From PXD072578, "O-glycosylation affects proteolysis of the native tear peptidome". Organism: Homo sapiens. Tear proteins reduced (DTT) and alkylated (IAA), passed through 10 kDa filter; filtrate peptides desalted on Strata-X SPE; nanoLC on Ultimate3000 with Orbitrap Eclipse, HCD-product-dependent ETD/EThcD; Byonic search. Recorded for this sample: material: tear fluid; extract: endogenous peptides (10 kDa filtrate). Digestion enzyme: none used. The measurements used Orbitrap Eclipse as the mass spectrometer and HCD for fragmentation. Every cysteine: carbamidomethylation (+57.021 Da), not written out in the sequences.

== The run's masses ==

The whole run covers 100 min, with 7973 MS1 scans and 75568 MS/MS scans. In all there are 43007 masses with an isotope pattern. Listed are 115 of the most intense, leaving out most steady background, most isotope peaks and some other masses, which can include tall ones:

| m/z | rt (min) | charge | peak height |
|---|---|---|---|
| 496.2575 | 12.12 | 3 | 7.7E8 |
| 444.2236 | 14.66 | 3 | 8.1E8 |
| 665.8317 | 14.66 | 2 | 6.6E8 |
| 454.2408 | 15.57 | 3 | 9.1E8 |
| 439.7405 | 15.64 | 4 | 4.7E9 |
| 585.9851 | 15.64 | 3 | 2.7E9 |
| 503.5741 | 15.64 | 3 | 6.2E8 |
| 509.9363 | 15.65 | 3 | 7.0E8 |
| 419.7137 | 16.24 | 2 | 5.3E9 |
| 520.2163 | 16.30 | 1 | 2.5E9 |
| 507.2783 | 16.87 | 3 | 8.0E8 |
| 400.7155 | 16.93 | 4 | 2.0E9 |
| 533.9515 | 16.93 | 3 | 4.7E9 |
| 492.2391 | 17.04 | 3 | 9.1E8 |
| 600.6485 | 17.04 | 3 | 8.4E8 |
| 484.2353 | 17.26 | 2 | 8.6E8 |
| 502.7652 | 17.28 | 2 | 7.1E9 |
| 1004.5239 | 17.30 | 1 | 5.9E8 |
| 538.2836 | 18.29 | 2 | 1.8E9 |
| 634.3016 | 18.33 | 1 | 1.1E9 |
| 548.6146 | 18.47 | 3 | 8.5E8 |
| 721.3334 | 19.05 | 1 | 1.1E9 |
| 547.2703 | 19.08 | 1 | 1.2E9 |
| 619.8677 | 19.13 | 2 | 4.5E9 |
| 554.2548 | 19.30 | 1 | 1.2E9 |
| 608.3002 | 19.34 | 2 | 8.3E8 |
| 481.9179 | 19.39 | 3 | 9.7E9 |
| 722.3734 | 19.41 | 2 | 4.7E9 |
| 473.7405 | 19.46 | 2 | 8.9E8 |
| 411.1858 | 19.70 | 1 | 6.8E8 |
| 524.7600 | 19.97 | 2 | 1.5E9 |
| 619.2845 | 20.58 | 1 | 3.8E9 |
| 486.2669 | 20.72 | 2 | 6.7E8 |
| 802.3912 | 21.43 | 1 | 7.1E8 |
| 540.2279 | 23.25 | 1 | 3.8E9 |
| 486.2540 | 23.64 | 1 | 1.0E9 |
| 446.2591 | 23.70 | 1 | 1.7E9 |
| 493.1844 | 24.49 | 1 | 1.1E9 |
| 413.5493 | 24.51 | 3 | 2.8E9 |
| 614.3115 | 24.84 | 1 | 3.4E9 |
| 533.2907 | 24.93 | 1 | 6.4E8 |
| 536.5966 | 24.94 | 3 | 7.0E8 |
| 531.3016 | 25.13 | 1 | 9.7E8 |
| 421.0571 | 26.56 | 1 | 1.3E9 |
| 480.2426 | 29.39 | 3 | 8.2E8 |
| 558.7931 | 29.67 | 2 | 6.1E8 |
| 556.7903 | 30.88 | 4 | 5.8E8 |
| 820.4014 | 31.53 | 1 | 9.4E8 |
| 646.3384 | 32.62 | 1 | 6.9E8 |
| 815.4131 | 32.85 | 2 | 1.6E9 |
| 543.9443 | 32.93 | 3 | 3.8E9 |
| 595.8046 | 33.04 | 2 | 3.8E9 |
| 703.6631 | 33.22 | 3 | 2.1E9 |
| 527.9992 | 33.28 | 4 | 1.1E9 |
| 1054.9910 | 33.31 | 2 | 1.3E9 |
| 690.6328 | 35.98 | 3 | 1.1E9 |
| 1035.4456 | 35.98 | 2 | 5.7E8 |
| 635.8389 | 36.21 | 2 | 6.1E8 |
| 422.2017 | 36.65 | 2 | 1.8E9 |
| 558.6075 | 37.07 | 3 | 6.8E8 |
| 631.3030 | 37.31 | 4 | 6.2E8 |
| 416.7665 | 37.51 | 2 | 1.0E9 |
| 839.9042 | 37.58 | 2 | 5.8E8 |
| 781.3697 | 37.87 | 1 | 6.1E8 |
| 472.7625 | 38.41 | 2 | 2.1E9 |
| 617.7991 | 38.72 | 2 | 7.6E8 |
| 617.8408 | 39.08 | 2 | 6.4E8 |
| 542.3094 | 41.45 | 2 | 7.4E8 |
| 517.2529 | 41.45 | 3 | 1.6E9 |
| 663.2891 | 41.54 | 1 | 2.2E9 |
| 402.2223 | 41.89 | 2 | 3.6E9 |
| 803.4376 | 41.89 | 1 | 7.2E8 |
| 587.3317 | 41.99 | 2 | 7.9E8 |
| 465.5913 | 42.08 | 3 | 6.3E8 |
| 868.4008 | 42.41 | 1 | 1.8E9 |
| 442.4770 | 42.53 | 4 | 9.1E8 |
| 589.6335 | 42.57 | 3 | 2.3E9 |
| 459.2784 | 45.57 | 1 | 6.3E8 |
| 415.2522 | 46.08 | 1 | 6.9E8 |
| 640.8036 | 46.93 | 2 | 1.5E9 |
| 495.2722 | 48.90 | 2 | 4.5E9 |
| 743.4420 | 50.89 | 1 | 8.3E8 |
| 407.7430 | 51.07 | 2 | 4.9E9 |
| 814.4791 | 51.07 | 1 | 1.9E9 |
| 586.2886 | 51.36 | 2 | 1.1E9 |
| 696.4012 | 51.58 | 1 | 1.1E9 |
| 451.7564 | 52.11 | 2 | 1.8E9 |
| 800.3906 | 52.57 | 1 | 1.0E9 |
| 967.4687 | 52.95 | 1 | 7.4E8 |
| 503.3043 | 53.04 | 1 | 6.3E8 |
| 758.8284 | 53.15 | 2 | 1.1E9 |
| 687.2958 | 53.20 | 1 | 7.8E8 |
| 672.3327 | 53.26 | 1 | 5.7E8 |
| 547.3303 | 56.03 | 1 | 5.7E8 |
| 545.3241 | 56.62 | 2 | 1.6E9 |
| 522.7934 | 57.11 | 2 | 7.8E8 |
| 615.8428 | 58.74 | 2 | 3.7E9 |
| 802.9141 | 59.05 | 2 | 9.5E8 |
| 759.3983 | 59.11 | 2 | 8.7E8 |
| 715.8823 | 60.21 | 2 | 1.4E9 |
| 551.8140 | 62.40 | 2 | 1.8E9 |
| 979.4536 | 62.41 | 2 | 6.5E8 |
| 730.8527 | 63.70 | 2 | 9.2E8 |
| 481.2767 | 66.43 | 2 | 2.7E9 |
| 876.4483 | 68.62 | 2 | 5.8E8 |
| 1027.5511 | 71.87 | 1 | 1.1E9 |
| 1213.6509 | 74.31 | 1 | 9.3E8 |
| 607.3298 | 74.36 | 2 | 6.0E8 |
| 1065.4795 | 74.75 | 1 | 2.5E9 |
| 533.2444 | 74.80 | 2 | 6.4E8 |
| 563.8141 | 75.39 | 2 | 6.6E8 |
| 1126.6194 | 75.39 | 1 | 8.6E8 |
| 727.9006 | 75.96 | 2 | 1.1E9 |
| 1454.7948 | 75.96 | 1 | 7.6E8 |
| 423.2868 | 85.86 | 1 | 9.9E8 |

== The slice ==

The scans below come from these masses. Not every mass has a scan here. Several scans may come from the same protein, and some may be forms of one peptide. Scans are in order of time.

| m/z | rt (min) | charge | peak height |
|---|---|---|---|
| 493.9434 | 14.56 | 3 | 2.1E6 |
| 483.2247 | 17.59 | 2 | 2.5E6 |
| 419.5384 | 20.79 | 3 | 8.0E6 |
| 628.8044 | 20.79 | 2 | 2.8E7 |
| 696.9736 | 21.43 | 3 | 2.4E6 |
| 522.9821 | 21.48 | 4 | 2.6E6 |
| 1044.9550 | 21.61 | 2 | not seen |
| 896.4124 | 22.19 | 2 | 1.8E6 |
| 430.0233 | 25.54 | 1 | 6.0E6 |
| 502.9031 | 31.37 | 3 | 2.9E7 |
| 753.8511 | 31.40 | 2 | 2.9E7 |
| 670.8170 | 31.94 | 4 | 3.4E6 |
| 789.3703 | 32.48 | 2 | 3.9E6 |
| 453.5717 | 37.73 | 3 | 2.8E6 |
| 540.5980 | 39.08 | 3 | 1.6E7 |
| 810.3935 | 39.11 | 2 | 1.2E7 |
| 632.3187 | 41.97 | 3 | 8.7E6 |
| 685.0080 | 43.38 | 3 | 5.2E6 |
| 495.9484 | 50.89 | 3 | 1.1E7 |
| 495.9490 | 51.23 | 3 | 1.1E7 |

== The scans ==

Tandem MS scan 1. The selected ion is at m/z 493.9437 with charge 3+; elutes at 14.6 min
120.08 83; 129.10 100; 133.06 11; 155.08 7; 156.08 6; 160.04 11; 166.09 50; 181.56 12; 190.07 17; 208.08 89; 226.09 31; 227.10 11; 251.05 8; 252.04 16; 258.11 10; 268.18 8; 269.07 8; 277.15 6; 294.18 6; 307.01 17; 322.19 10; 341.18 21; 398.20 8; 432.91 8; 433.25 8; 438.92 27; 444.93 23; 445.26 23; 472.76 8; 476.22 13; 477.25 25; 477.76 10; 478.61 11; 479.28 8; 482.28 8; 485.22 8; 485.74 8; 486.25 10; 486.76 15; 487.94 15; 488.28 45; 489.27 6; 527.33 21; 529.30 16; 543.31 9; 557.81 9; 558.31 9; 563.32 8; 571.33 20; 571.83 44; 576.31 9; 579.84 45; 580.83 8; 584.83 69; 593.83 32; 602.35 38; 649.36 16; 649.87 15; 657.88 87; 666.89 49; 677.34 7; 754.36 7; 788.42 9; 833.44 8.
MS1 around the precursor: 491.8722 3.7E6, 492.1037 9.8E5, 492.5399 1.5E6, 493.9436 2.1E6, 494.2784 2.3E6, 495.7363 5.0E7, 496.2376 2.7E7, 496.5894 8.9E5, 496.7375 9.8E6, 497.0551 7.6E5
First choice: KRLEKRGCGTKF [90%]
Labelled peaks: 120.08: immonium F | 166.09: y1 | 268.18: b2-17 | 277.15: y2-17 | 294.18: y2 | 487.94: prec-18^3 | 488.28: prec-17^3 | 527.33: b4 | 543.31: b9^2 | 584.83: b10-18^2 | 593.83: b10^2 | 649.36: b11-17^2 | 657.88: b11^2

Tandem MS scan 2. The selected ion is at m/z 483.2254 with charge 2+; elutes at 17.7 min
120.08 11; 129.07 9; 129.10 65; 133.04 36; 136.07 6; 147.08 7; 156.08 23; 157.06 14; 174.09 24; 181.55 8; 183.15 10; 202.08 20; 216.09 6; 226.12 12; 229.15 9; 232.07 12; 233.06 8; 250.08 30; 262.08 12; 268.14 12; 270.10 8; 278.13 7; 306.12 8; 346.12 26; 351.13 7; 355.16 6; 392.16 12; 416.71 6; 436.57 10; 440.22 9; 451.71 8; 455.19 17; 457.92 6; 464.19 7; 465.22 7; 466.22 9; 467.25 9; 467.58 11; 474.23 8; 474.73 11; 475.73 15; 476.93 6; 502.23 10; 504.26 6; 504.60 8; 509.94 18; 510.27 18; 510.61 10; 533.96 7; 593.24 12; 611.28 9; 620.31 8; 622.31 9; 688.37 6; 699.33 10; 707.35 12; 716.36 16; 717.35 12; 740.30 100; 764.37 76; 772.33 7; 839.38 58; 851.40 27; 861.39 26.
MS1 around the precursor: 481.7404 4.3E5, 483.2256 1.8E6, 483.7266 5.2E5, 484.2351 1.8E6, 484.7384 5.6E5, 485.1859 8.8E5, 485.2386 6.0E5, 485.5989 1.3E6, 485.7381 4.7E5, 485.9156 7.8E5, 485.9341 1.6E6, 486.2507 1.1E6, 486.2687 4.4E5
First choice: NSGSRITCA [99%]
Labelled peaks: 133.04: immonium C(cam) | 174.09: a2 | 202.08: b2 | 232.07: y2-18 | 250.08: y2 | 474.23: prec-18^2 | 502.23: b5 | 620.31: y5 | 688.37: a7 | 699.33: b7-17 | 707.35: y6 | 716.36: b7 | 764.37: y7 | 851.40: y8

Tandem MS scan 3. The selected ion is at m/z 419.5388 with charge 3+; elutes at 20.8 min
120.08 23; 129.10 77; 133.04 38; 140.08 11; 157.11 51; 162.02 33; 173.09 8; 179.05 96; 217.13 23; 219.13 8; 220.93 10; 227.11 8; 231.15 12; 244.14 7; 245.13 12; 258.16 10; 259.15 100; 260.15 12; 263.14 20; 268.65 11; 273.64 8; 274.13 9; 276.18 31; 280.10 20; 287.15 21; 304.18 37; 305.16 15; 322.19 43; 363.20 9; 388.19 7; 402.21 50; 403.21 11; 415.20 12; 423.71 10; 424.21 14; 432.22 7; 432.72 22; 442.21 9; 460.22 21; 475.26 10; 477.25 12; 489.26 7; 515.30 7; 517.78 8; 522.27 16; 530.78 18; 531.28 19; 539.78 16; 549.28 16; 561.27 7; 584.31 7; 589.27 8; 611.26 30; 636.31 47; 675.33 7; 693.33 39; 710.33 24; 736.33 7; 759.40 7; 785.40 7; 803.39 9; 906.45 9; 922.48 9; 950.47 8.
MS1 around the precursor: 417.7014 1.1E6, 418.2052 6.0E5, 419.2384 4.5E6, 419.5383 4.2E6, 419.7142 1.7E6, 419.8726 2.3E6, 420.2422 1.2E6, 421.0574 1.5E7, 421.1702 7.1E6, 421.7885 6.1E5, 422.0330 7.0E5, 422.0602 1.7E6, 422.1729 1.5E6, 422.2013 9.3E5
First choice: KFSNSGSRITC [99%]
Labelled peaks: 120.08: immonium F | 133.04: immonium C(cam) | 179.05: y1 | 258.16: b2-18 | 273.64: b5-18^2 | 274.13: b5-17^2 | 280.10: y2 | 363.20: b3 | 388.19: int SGSR | 423.71: b8-18^2 | 424.21: b8-17^2 | 432.72: b8^2 | 460.22: b4-17 | 477.25: b4 | 489.26: b9^2 | 530.78: b10-18^2 | 531.28: y4-18 | 539.78: b10^2 | 549.28: y4 | 636.31: y5 | 675.33: y6-18 | 693.33: y6

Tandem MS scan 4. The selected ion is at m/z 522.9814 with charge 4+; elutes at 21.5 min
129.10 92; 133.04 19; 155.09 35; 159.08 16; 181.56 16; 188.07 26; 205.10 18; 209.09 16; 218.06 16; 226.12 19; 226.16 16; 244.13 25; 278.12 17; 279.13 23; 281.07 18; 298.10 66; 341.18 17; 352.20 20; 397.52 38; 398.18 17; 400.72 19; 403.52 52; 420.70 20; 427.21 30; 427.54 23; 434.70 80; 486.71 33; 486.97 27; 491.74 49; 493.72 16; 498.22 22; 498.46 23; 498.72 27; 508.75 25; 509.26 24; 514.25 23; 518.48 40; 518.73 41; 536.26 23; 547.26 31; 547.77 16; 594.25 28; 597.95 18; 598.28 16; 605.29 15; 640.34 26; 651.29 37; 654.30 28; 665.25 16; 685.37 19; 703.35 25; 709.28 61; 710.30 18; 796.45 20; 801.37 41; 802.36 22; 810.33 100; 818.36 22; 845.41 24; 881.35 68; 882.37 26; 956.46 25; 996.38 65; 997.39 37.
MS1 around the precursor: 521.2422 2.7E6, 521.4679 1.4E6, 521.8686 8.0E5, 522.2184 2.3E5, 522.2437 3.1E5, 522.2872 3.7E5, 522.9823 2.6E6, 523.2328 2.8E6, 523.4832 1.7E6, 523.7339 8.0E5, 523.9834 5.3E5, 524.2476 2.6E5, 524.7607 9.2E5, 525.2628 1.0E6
First choice: HCGVGGRGSPKDATDRCCV [99%]
Labelled peaks: 133.04: immonium C(cam) | 278.12: y2 | 298.10: b2 | 341.18: int PKD | 403.52: b12^3 | 427.21: b13^3 | 434.70: b9^2 | 518.48: prec-18^4 | 518.73: prec-17^4 | 547.26: b11^2 | 594.25: y4 | 597.95: y17^3 | 651.29: y18^3 | 709.28: y5 | 810.33: y6 | 818.36: y15^2 | 881.35: y7 | 996.38: y8

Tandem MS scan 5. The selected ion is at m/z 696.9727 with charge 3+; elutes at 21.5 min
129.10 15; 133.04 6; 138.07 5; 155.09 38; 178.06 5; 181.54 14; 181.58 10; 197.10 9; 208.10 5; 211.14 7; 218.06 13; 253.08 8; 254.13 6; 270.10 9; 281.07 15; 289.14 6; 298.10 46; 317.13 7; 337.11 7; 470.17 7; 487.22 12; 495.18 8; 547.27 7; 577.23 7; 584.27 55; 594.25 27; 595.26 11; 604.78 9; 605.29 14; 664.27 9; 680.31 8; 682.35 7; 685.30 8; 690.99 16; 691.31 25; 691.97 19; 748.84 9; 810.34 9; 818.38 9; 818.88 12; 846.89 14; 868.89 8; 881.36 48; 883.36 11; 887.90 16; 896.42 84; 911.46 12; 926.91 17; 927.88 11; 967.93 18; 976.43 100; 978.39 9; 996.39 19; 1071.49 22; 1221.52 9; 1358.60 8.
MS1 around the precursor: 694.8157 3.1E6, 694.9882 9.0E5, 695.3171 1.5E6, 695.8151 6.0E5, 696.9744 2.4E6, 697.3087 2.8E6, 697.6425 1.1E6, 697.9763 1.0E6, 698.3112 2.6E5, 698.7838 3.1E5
The same neutral mass as scan 4, in a different charge state and at about the same time. Recurring here: that scan's b2, b11^2, y4, y7, y8 and y15^2.
First choice: HCGVGGRGSPKDATDRCCV [90%]
Labelled peaks: 133.04: immonium C(cam) | 178.06: b3^2 | 218.06: int CG | 270.10: a2 | 298.10: b2 | 337.11: b3-18 | 547.27: b11^2 | 577.23: y4-17 | 594.25: y4 | 604.78: b12^2 | 691.31: prec-17^3 | 818.38: y15^2 | 818.88: y15^2 13C | 881.36: y7 | 887.90: y17-17^2 | 896.42: y17^2 | 967.93: y18-17^2 | 976.43: y18^2 | 978.39: y8-18 | 996.39: y8 | 1221.52: y10

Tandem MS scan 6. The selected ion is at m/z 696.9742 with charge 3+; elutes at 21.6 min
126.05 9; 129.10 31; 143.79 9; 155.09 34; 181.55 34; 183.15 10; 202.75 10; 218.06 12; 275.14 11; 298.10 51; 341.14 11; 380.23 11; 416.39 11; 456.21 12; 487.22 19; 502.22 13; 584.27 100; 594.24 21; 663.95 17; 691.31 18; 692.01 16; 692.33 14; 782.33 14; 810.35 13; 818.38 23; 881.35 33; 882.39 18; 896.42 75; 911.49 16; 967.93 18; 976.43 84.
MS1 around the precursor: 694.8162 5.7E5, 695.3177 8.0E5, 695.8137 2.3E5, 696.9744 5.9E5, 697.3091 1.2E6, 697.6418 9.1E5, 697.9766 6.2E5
Same neutral mass as scan 4, in a different charge state and at about the same time. Recurring here: that scan's b2, y4 and y7.
First choice: HCGVGGRGSPKDATDRCCV [90%]
Labelled peaks: 218.06: int CG | 298.10: b2 | 594.24: y4 | 691.31: prec-17^3 | 818.38: y15^2 | 881.35: y7 | 896.42: y17^2 | 967.93: y18-17^2 | 976.43: y18^2

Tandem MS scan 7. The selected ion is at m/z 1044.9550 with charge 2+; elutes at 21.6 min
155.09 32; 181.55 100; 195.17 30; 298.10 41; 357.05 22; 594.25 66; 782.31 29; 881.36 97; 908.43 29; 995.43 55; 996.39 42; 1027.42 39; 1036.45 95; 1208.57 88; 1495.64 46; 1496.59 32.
The same neutral mass as scan 5, at another charge and at about the same time. Recurring here: that scan's b2, y4, y7 and y8.
First choice: HCGVGGRGSPKDATDRCCV [60%]
Labelled peaks: 298.10: b2 | 594.25: y4 | 881.36: y7 | 996.39: y8 | 1036.45: prec-17^2 | 1208.57: b12 | 1495.64: b15

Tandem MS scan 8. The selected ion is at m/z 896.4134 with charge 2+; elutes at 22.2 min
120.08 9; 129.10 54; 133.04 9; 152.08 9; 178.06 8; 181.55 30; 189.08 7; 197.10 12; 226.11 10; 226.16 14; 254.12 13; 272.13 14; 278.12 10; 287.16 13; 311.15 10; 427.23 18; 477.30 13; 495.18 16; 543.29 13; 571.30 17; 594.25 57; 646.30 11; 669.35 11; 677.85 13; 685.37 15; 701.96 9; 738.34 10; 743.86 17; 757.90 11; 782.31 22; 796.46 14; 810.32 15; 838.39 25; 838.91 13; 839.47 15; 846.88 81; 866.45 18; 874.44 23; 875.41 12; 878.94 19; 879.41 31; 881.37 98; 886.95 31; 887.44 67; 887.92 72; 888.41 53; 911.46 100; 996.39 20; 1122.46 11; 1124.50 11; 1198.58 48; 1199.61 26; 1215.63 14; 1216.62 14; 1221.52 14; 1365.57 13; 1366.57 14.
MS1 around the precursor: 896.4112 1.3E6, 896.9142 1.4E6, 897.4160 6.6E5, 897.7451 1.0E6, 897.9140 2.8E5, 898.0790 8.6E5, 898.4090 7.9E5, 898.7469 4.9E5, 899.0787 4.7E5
Compared with scan 5, the neutral mass is about 297.08 Da lighter. Shared peaks include that scan's y4, y7, y8 and y10.
First choice: GVGGRGSPKDATDRCCV [99%]
Labelled peaks: 129.10: a2 | 278.12: y2 | 427.23: b5 | 571.30: b7 | 594.25: y4 | 677.85: b14^2 | 810.32: y6 | 881.37: y7 | 911.46: b10 | 996.39: y8 | 1124.50: y9 | 1198.58: b13 | 1221.52: y10 | 1365.57: y12 | 1366.57: y12 13C

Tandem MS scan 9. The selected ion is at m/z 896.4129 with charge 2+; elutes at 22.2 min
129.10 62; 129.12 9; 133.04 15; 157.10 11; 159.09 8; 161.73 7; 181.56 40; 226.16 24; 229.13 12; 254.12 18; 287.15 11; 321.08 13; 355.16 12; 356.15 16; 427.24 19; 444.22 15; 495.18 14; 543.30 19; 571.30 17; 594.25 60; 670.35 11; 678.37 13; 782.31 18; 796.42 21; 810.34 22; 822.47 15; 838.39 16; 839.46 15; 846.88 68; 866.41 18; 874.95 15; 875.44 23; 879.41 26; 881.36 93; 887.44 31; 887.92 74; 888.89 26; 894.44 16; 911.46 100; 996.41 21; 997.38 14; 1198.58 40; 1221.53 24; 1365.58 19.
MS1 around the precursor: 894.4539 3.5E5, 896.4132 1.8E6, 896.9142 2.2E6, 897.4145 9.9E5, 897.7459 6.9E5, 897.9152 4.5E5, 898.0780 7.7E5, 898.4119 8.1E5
Same precursor as scan 8 and at about the same time. Shared peaks include scan 8's b5, b7, b10, b13, y4, y7, y10 and y12.
First choice: GVGGRGSPKDATDRCCV [90%]
Labelled peaks: 129.10: a2 | 133.04: immonium C(cam) | 157.10: b2 | 226.16: int PK | 427.24: b5 | 444.22: int ATDR | 543.30: a7 | 571.30: b7 | 594.25: y4 | 881.36: y7 | 887.92: prec-17^2 | 894.44: b10-17 | 911.46: b10 | 1198.58: b13 | 1221.53: y10 | 1365.58: y12

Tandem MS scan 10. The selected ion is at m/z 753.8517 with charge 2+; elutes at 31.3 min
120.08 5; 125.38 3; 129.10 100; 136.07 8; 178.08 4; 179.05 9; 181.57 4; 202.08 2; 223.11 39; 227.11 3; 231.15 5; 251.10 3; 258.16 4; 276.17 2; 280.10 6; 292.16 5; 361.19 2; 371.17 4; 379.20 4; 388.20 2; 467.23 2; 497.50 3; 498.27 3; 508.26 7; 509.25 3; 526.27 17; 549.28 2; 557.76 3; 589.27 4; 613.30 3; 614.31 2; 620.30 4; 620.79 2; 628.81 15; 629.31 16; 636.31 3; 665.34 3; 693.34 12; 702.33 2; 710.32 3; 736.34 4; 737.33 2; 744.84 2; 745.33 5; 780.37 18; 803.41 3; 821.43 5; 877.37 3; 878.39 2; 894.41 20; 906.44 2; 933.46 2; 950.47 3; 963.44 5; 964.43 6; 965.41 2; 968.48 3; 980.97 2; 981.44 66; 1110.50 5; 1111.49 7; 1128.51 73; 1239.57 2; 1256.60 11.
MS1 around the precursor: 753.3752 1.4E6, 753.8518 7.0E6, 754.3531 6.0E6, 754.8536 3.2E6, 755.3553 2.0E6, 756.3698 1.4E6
Compared with scan 3, this peptide measures about 250.09 Da heavier. Shared peaks include scan 3's y1, y2, y4, y5 and y6. Shifted by that mass, divided by the ion's charge: scan 3's b3 to 613.30 (b5 here), b8^2 to 557.76 (b10^2 here), b9^2 to 614.31 (b11^2 here).
First choice: SYKFSNSGSRITC [99%]
Labelled peaks: 120.08: immonium F | 136.07: immonium Y | 179.05: y1 | 202.08: int SN | 223.11: a2 | 251.10: b2 | 280.10: y2 | 292.16: int YK | 361.19: b3-18 | 379.20: b3 | 498.27: a4 | 508.26: b4-18 | 509.25: b4-17 | 526.27: b4 | 549.28: y4 | 557.76: b10^2 | 613.30: b5 | 614.31: b11^2 | 620.30: y11-17^2 | 628.81: y11^2 | 629.31: y11^2 13C | 636.31: y5 | 693.34: y6 | 710.32: y12^2 | 744.84: prec-18^2 | 745.33: prec-17^2 | 780.37: y7 | 877.37: y8-17 | 894.41: y8 | 963.44: y9-18 | 964.43: y9-17 | 981.44: y9 | 1110.50: y10-18 | 1111.49: y10-17 | 1128.51: y10 | 1239.57: y11-17 | 1256.60: y11

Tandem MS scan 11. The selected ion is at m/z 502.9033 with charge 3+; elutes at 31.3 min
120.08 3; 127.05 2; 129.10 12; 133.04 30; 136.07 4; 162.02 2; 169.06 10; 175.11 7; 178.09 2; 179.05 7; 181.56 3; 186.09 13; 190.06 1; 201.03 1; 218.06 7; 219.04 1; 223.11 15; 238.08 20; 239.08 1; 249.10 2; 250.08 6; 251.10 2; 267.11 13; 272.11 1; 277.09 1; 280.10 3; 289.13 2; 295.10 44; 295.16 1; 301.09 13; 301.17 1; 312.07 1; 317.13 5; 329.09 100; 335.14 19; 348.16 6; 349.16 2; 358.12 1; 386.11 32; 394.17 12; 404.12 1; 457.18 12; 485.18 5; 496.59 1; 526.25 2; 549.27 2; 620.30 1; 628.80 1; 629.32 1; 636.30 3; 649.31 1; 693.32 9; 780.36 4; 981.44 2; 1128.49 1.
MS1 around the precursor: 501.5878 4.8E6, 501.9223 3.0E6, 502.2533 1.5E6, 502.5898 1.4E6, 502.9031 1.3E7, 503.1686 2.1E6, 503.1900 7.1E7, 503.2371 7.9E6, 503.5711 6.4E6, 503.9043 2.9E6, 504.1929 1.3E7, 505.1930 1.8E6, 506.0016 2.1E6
The same neutral mass as scan 10, in a different charge state and at about the same time. Recurring here: scan 10's y2, y4, y5, y6, y7, y9, y10 and y11^2.
First choice: SYKFSNSGSRITC [90%]
Labelled peaks: 120.08: immonium F | 133.04: immonium C(cam) | 136.07: immonium Y | 179.05: y1 | 223.11: a2 | 251.10: b2 | 280.10: y2 | 526.25: b4 | 549.27: y4 | 628.80: y11^2 | 636.30: y5 | 693.32: y6 | 780.36: y7 | 981.44: y9 | 1128.49: y10

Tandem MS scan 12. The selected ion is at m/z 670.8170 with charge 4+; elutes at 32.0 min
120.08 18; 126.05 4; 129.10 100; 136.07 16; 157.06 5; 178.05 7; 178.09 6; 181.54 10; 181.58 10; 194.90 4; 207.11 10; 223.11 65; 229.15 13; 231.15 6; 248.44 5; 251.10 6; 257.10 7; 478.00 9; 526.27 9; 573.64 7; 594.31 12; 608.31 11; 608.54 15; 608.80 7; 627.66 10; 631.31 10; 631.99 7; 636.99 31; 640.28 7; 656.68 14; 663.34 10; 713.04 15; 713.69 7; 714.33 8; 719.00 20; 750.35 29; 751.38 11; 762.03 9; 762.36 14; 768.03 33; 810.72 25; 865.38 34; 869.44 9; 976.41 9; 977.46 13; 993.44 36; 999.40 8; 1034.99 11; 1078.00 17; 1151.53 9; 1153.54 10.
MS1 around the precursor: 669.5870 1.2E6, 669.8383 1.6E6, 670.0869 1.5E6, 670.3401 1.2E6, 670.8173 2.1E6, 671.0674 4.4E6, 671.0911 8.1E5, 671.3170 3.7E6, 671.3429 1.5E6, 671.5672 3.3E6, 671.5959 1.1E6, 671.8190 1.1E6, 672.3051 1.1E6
First choice: SYKFSNSGSRITCAKQDSCRSQL [90%]
Labelled peaks: 120.08: immonium F | 136.07: immonium Y | 223.11: a2 | 251.10: b2 | 526.27: b4 | 719.00: y19^3 | 750.35: y6 | 768.03: y20^3 | 810.72: y21^3 | 865.38: y7 | 976.41: y8-17 | 977.46: y17^2 | 993.44: y8 | 1078.00: y19^2 | 1151.53: y20^2

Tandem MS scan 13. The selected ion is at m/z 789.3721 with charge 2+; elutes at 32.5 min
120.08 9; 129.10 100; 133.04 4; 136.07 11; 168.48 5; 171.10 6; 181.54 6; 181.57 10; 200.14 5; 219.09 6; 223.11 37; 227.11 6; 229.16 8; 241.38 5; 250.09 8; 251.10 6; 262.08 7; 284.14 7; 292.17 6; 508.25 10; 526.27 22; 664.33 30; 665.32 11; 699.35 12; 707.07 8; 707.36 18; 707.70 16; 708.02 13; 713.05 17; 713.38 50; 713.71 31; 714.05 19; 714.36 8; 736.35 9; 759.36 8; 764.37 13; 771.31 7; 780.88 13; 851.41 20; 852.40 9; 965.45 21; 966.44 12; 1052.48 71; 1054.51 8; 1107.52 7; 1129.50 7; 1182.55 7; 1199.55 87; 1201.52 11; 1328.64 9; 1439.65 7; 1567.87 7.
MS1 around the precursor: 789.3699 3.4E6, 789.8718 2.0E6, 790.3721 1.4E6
Against scan 10, this peptide measures about 71.04 Da heavier. The peaks in common include that scan's b2 and b4. Shifted by that mass: scan 10's y1 to 250.09 (y2 here), y5 to 707.36 (y6 here), y6 to 764.37 (y7 here), y7 to 851.41 (y8 here), y8 to 965.45 (y9 here).
First choice: SYKFSNSGSRITCA [99%]
Labelled peaks: 120.08: immonium F | 133.04: immonium C(cam) | 136.07: immonium Y | 223.11: a2 | 250.09: y2 | 251.10: b2 | 262.08: int TC | 292.17: int YK | 508.25: b4-18 | 526.27: b4 | 664.33: y12^2 | 707.36: y6 | 764.37: y7 | 851.41: y8 | 965.45: y9 | 1052.48: y10 | 1199.55: y11 | 1328.64: b12

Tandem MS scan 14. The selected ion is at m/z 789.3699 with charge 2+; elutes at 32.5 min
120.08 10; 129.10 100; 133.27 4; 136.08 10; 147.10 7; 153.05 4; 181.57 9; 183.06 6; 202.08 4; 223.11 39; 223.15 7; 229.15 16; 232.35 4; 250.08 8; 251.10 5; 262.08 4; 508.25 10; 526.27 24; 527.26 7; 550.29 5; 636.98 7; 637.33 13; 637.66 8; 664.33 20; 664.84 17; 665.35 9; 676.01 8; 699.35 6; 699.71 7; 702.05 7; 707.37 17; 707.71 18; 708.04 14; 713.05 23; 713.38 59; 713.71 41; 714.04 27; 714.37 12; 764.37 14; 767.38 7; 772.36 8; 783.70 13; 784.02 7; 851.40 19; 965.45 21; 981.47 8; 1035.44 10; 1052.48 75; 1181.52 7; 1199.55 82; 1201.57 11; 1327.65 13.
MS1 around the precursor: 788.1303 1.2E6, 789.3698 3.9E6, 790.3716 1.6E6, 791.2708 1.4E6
Same precursor as scan 13 and at about the same time. The peaks in common include that scan's b4, y2, y7, y8, y9, y10, y11 and y12^2.
First choice: SYKFSNSGSRITCA [99%]
Labelled peaks: 120.08: immonium F | 136.08: immonium Y | 223.11: a2 | 250.08: y2 | 251.10: b2 | 508.25: b4-18 | 526.27: b4 | 664.33: y12^2 | 664.84: b12^2 | 764.37: y7 | 851.40: y8 | 965.45: y9 | 1035.44: y10-17 | 1052.48: y10 | 1181.52: y11-18 | 1199.55: y11 | 1327.65: y12

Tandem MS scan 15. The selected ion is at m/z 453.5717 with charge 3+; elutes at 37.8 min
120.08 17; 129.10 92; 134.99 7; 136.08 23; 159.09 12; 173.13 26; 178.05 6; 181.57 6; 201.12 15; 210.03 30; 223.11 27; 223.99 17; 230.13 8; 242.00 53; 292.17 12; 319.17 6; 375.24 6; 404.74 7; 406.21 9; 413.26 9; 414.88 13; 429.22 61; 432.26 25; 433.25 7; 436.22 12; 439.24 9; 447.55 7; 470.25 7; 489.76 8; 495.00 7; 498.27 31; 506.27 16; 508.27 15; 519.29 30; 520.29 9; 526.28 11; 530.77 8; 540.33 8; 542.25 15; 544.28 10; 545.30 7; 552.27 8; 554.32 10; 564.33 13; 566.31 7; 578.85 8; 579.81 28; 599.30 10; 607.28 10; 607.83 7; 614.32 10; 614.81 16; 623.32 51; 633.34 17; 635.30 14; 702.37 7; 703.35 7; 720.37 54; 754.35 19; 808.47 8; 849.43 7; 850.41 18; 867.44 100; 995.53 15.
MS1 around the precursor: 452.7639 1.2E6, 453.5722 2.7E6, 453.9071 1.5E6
First choice: LSYKFSNSGSRI [99%]
Labelled peaks: 120.08: immonium F | 136.08: immonium Y | 173.13: a2 | 201.12: b2 | 292.17: int YK | 375.24: y3 | 432.26: y4 | 489.76: y9-17^2 | 498.27: y9^2 | 519.29: y5 | 579.81: y10^2 | 614.32: b11^2 | 614.81: y11-17^2 | 623.32: y11^2 | 633.34: y6 | 702.37: y7-18 | 703.35: y7-17 | 720.37: y7 | 849.43: y8-18 | 850.41: y8-17 | 867.44: y8 | 995.53: y9

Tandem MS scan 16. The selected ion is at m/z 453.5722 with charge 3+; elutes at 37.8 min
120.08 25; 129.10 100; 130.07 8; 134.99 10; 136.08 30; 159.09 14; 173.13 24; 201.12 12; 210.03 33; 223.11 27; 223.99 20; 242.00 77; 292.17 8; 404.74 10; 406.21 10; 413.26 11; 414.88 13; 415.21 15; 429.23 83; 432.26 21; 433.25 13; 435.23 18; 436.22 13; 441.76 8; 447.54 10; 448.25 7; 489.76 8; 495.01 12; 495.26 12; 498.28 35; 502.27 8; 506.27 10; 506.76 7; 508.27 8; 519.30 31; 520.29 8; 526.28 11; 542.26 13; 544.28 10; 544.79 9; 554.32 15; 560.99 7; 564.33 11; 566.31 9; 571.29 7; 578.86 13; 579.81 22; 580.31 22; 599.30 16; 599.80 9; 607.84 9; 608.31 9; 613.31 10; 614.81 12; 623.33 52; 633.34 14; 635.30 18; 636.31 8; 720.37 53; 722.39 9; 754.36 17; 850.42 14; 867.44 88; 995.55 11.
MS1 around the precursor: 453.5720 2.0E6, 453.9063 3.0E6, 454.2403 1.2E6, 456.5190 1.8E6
Same precursor as scan 15 and at about the same time. Shared peaks include that scan's y5, y6, y7, y8, y9, y9^2, y10^2 and y11^2.
First choice: LSYKFSNSGSRI [99%]
Labelled peaks: 120.08: immonium F | 136.08: immonium Y | 173.13: a2 | 201.12: b2 | 432.26: y4 | 489.76: y9-17^2 | 498.28: y9^2 | 502.27: y5-17 | 519.30: y5 | 571.29: y10-17^2 | 579.81: y10^2 | 580.31: y10^2 13C | 614.81: y11-17^2 | 623.33: y11^2 | 633.34: y6 | 720.37: y7 | 850.42: y8-17 | 867.44: y8 | 995.55: y9

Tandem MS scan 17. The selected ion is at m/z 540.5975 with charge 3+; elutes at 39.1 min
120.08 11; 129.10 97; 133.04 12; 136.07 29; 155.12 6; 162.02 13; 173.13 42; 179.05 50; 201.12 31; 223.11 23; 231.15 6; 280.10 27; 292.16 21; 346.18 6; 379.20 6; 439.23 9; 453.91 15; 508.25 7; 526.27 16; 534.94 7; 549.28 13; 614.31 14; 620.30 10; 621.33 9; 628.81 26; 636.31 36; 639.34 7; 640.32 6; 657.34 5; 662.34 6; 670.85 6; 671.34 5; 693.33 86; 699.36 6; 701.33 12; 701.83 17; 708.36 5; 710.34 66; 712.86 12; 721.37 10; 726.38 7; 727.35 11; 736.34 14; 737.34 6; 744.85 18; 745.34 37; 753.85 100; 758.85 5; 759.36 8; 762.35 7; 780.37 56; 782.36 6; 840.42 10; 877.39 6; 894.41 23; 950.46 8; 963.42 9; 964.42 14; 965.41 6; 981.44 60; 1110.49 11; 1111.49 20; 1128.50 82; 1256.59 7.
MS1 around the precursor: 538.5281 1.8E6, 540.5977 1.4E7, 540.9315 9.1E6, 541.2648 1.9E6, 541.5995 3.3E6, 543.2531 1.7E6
Against scan 10, this peptide measures about 113.08 Da heavier. Recurring here: scan 10's y6, y7, y8, y9, y10, y11, y11^2 and y12^2. Shifted by that mass, divided by the ion's charge: scan 10's b4 to 639.34 (b5 here), b5 to 726.38 (b6 here), b10^2 to 614.31 (b11^2 here), b11^2 to 670.85 (b12^2 here).
First choice: LSYKFSNSGSRITC [99%]
Labelled peaks: 120.08: immonium F | 133.04: immonium C(cam) | 136.07: immonium Y | 173.13: a2 | 179.05: y1 | 201.12: b2 | 280.10: y2 | 292.16: int YK | 346.18: b3-18 | 379.20: int SYK | 526.27: int SYKF | 549.28: y4 | 614.31: b11^2 | 628.81: y11^2 | 636.31: y5 | 639.34: b5 | 662.34: b12-17^2 | 670.85: b12^2 | 693.33: y6 | 701.33: y12-18^2 | 701.83: y12-17^2 | 708.36: b6-18 | 710.34: y12^2 | 712.86: b13-17^2 | 721.37: b13^2 | 726.38: b6 | 744.85: y13-18^2 | 745.34: y13-17^2 | 753.85: y13^2 | 762.35: y7-18 | 780.37: y7 | 840.42: b7 | 877.39: y8-17 | 894.41: y8 | 963.42: y9-18 | 964.42: y9-17 | 981.44: y9 | 1110.49: y10-18 | 1111.49: y10-17 | 1128.50: y10 | 1256.59: y11

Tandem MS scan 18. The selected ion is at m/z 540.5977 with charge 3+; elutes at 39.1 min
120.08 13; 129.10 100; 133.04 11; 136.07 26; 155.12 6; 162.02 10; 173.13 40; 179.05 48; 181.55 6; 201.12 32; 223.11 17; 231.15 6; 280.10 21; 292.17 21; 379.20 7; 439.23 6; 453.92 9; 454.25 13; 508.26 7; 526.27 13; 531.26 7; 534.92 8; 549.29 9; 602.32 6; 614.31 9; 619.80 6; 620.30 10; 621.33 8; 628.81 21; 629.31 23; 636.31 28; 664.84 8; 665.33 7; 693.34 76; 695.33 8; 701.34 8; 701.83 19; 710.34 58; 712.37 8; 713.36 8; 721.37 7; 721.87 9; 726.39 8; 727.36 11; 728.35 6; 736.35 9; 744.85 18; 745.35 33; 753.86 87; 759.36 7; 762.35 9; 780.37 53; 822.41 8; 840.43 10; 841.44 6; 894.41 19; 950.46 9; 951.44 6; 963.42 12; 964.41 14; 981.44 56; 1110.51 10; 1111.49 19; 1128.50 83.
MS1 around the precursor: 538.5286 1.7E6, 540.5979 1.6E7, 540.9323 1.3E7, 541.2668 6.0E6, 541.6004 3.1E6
Same precursor as scan 17 and at about the same time. Recurring here: scan 17's y6, y7, y8, y9, y10, y11^2, y12^2 and y13^2.
First choice: LSYKFSNSGSRITC [99%]
Labelled peaks: 120.08: immonium F | 133.04: immonium C(cam) | 136.07: immonium Y | 173.13: a2 | 179.05: y1 | 201.12: b2 | 280.10: y2 | 292.17: int YK | 379.20: int SYK | 439.23: int YKF | 526.27: int SYKF | 534.92: prec-17^3 | 549.29: y4 | 614.31: b11^2 | 619.80: y11-18^2 | 620.30: y11-17^2 | 628.81: y11^2 | 629.31: y11^2 13C | 636.31: y5 | 693.34: y6 | 701.34: y12-18^2 | 701.83: y12-17^2 | 710.34: y12^2 | 712.37: b13-18^2 | 721.37: b13^2 | 721.87: b13^2 13C | 726.39: b6 | 744.85: y13-18^2 | 745.35: y13-17^2 | 753.86: y13^2 | 762.35: y7-18 | 780.37: y7 | 822.41: b7-18 | 840.43: b7 | 894.41: y8 | 963.42: y9-18 | 964.41: y9-17 | 981.44: y9 | 1110.51: y10-18 | 1111.49: y10-17 | 1128.50: y10

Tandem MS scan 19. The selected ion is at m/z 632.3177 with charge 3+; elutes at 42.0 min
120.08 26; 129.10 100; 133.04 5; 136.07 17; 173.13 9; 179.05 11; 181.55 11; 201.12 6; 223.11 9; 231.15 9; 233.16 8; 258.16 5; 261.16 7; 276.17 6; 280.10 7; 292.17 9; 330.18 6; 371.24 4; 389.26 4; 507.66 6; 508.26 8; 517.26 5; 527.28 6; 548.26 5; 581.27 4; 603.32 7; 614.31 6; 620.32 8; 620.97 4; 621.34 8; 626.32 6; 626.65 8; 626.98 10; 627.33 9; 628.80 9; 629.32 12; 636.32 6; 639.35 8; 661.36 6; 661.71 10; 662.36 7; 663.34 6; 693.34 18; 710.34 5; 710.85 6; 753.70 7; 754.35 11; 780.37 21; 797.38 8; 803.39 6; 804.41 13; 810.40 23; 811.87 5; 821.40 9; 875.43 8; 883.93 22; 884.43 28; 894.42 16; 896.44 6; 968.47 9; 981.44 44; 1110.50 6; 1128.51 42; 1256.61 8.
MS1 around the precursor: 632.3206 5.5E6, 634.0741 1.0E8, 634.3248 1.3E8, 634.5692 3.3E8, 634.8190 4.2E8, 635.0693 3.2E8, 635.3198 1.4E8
Relative to scan 18, the neutral mass is about 275.16 Da heavier. Shared peaks include that scan's y2, y6, y7, y8, y9, y10, y11^2 and y12^2.
First choice: KFLSYKFSNSGSRITC [99%]
Labelled peaks: 120.08: immonium F | 133.04: immonium C(cam) | 136.07: immonium Y | 173.13: int LS-28 | 179.05: y1 | 201.12: int LS | 233.16: int FL-28 | 258.16: b2-18 | 261.16: int FL | 276.17: b2 | 280.10: y2 | 292.17: int YK | 371.24: b3-18 | 389.26: b3 | 621.34: b5-18 | 626.32: prec-18^3 | 626.65: prec-17^3 | 626.98: prec-17^3 13C | 628.80: y11^2 | 639.35: b5 | 693.34: y6 | 710.34: y12^2 | 780.37: y7 | 810.40: y14^2 | 883.93: y15^2 | 884.43: y15^2 13C | 894.42: y8 | 981.44: y9 | 1110.50: y10-18 | 1128.51: y10 | 1256.61: y11

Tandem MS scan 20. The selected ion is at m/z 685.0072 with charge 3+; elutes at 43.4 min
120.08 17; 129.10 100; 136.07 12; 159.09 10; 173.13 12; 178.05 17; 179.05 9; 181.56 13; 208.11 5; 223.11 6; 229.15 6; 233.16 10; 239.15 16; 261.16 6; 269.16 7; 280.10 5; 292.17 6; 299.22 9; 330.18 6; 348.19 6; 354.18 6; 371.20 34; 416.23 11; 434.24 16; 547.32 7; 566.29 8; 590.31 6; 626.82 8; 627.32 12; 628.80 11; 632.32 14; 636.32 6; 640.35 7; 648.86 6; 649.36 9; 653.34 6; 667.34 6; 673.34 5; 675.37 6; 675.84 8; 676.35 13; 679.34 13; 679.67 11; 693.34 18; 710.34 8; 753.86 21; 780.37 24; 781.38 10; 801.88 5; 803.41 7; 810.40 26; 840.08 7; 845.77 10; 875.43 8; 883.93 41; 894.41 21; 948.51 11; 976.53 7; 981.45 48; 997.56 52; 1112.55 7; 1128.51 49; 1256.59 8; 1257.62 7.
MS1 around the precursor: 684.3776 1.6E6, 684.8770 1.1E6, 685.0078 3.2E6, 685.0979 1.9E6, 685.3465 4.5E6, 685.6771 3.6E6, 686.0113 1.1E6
Against scan 19, the neutral mass is about 158.07 Da heavier. The peaks in common include that scan's y8, y9, y10, y11, y11^2, y12^2, y14^2 and y15^2. Moved by the same mass: that scan's b2 to 434.24 (b4 here), b3 to 547.32 (b5 here).
First choice: GTKFLSYKFSNSGSRITC [99%]
Labelled peaks: 120.08: immonium F | 136.07: immonium Y | 179.05: y1 | 233.16: int FL-28 | 261.16: int FL | 269.16: b3-18 | 280.10: y2 | 292.17: int YK | 330.18: int FLS-18 | 348.19: int FLS | 416.23: b4-18 | 434.24: b4 | 547.32: b5 | 628.80: y11^2 | 632.32: y16^3 | 636.32: y5 | 679.34: prec-17^3 | 693.34: y6 | 710.34: y12^2 | 753.86: y13^2 | 780.37: y7 | 801.88: y14-17^2 | 810.40: y14^2 | 883.93: y15^2 | 894.41: y8 | 981.45: y9 | 1128.51: y10 | 1256.59: y11

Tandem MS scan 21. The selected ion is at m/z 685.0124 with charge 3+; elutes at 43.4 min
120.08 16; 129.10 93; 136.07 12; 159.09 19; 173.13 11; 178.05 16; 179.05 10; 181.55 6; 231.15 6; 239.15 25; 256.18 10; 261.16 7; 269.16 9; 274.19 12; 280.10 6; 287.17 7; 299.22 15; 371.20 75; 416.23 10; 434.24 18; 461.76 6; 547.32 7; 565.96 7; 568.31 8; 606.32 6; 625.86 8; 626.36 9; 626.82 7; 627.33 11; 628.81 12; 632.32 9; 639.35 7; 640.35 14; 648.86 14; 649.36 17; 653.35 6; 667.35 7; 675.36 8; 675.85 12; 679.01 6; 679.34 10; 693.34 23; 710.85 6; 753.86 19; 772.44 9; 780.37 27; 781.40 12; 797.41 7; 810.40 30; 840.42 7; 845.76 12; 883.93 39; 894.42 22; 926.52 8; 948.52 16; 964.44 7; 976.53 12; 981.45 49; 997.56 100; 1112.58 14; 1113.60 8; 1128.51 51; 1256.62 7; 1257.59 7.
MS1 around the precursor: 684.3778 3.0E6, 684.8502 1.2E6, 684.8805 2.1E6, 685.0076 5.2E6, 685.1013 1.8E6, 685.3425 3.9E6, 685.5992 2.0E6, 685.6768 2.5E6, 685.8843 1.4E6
Same precursor as scan 20 and at about the same time. The peaks in common include that scan's y9, y10, y11, y11^2, y13^2, y14^2, y15^2 and y16^3.
First choice: GTKFLSYKFSNSGSRITC [90%]
Labelled peaks: 120.08: immonium F | 136.07: immonium Y | 179.05: y1 | 269.16: b3-18 | 280.10: y2 | 287.17: b3 | 416.23: b4-18 | 434.24: b4 | 547.32: b5 | 628.81: y11^2 | 632.32: y16^3 | 679.01: prec-18^3 | 679.34: prec-17^3 | 693.34: y6 | 753.86: y13^2 | 780.37: y7 | 797.41: b7 | 810.40: y14^2 | 883.93: y15^2 | 894.42: y8 | 981.45: y9 | 1128.51: y10 | 1256.62: y11

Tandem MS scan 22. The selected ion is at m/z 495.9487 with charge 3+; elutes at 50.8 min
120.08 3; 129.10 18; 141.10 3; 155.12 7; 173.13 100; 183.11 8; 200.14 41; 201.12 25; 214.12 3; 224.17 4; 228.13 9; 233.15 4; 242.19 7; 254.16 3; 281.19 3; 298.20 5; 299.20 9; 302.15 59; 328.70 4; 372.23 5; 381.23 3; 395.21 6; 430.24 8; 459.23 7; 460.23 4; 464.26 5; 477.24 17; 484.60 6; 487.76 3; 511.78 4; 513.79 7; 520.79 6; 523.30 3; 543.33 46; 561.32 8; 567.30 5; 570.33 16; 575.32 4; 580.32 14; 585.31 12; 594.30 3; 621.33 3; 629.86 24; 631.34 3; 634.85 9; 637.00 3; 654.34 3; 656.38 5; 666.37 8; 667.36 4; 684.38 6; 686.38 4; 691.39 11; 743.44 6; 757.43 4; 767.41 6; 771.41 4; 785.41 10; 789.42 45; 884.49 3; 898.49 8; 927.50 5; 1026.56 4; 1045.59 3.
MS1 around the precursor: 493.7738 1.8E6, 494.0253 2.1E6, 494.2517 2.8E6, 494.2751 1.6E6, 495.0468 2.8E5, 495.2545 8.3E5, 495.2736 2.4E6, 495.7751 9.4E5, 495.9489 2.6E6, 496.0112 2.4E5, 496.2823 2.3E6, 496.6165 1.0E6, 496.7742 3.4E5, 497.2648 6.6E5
First choice: NLVNFHRMIKLT [90%]
Labelled peaks: 120.08: immonium F | 200.14: a2 | 228.13: b2 | 233.15: y2 | 299.20: a3 | 381.23: y6^2 | 523.30: y8^2 | 580.32: y9^2 | 621.33: y10-17^2 | 629.86: y10^2 | 1045.59: y8

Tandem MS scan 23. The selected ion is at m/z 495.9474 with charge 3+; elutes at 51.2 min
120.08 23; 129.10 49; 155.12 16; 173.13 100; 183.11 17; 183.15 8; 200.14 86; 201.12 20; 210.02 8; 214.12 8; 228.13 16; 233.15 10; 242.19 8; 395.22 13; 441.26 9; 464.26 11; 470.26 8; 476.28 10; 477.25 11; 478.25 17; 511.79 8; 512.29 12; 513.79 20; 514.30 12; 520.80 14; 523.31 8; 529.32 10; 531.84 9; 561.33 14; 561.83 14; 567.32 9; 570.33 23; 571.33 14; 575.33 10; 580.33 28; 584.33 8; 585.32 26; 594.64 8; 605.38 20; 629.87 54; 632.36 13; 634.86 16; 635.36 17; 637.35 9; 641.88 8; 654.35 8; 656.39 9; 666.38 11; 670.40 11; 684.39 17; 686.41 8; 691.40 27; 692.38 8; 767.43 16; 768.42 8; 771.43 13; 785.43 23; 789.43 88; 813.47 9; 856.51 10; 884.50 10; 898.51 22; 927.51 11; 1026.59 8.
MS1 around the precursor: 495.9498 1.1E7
Same precursor as scan 22 and at about the same time. The peaks in common include that scan's b2, y2, y8^2, y9^2 and y10^2.
First choice: NLVNFHRMIKLT [98%]
Labelled peaks: 120.08: immonium F | 200.14: a2 | 228.13: b2 | 233.15: y2 | 441.26: y7-17^2 | 514.30: y8-18^2 | 523.31: y8^2 | 571.33: y9-18^2 | 580.33: y9^2 | 605.38: y5 | 629.87: y10^2 | 686.41: y11^2

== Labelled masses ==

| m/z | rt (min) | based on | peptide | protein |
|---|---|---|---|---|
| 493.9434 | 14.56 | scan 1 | KRLEKRGCGTKF | PLA2G2A |
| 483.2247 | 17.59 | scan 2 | NSGSRITCA | PLA2G2A |
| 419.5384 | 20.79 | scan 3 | KFSNSGSRITC | PLA2G2A |
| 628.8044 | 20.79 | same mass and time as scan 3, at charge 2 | KFSNSGSRITC | PLA2G2A |
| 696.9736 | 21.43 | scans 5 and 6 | HCGVGGRGSPKDATDRCCV | PLA2G2A |
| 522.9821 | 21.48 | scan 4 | HCGVGGRGSPKDATDRCCV | PLA2G2A |
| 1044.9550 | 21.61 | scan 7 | HCGVGGRGSPKDATDRCCV (uncertain) | PLA2G2A, if the peptide is right |
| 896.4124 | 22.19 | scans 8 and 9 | GVGGRGSPKDATDRCCV | PLA2G2A |
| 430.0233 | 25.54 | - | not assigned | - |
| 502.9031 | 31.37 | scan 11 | SYKFSNSGSRITC | PLA2G2A |
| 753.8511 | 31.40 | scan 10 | SYKFSNSGSRITC | PLA2G2A |
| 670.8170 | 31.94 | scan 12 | SYKFSNSGSRITCAKQDSCRSQL | PLA2G2A |
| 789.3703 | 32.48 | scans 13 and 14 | SYKFSNSGSRITCA | PLA2G2A |
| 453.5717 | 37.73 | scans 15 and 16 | LSYKFSNSGSRI | PLA2G2A |
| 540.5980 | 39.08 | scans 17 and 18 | LSYKFSNSGSRITC | PLA2G2A |
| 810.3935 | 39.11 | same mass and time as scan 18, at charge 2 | LSYKFSNSGSRITC | PLA2G2A |
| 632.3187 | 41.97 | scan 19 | KFLSYKFSNSGSRITC | PLA2G2A |
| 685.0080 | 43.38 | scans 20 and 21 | GTKFLSYKFSNSGSRITC | PLA2G2A |
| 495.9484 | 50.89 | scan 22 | NLVNFHRMIKLT | PLA2G2A |
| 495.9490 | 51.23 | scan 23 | NLVNFHRMIKLT | PLA2G2A |

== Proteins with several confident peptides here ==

- Scans 1, 2, 3, 4, 5, 6, 8, 9, 10, 11, 12, 13, 14, 15, 16, 17, 18, 19, 20, 21, 22 and 23: 13 peptides of Phospholipase A2, membrane associated (PLA2G2A, P14555). These scans cover residues 21-32, 47-65 and 72-107 of its 144 residues. Scan 7 may belong here too.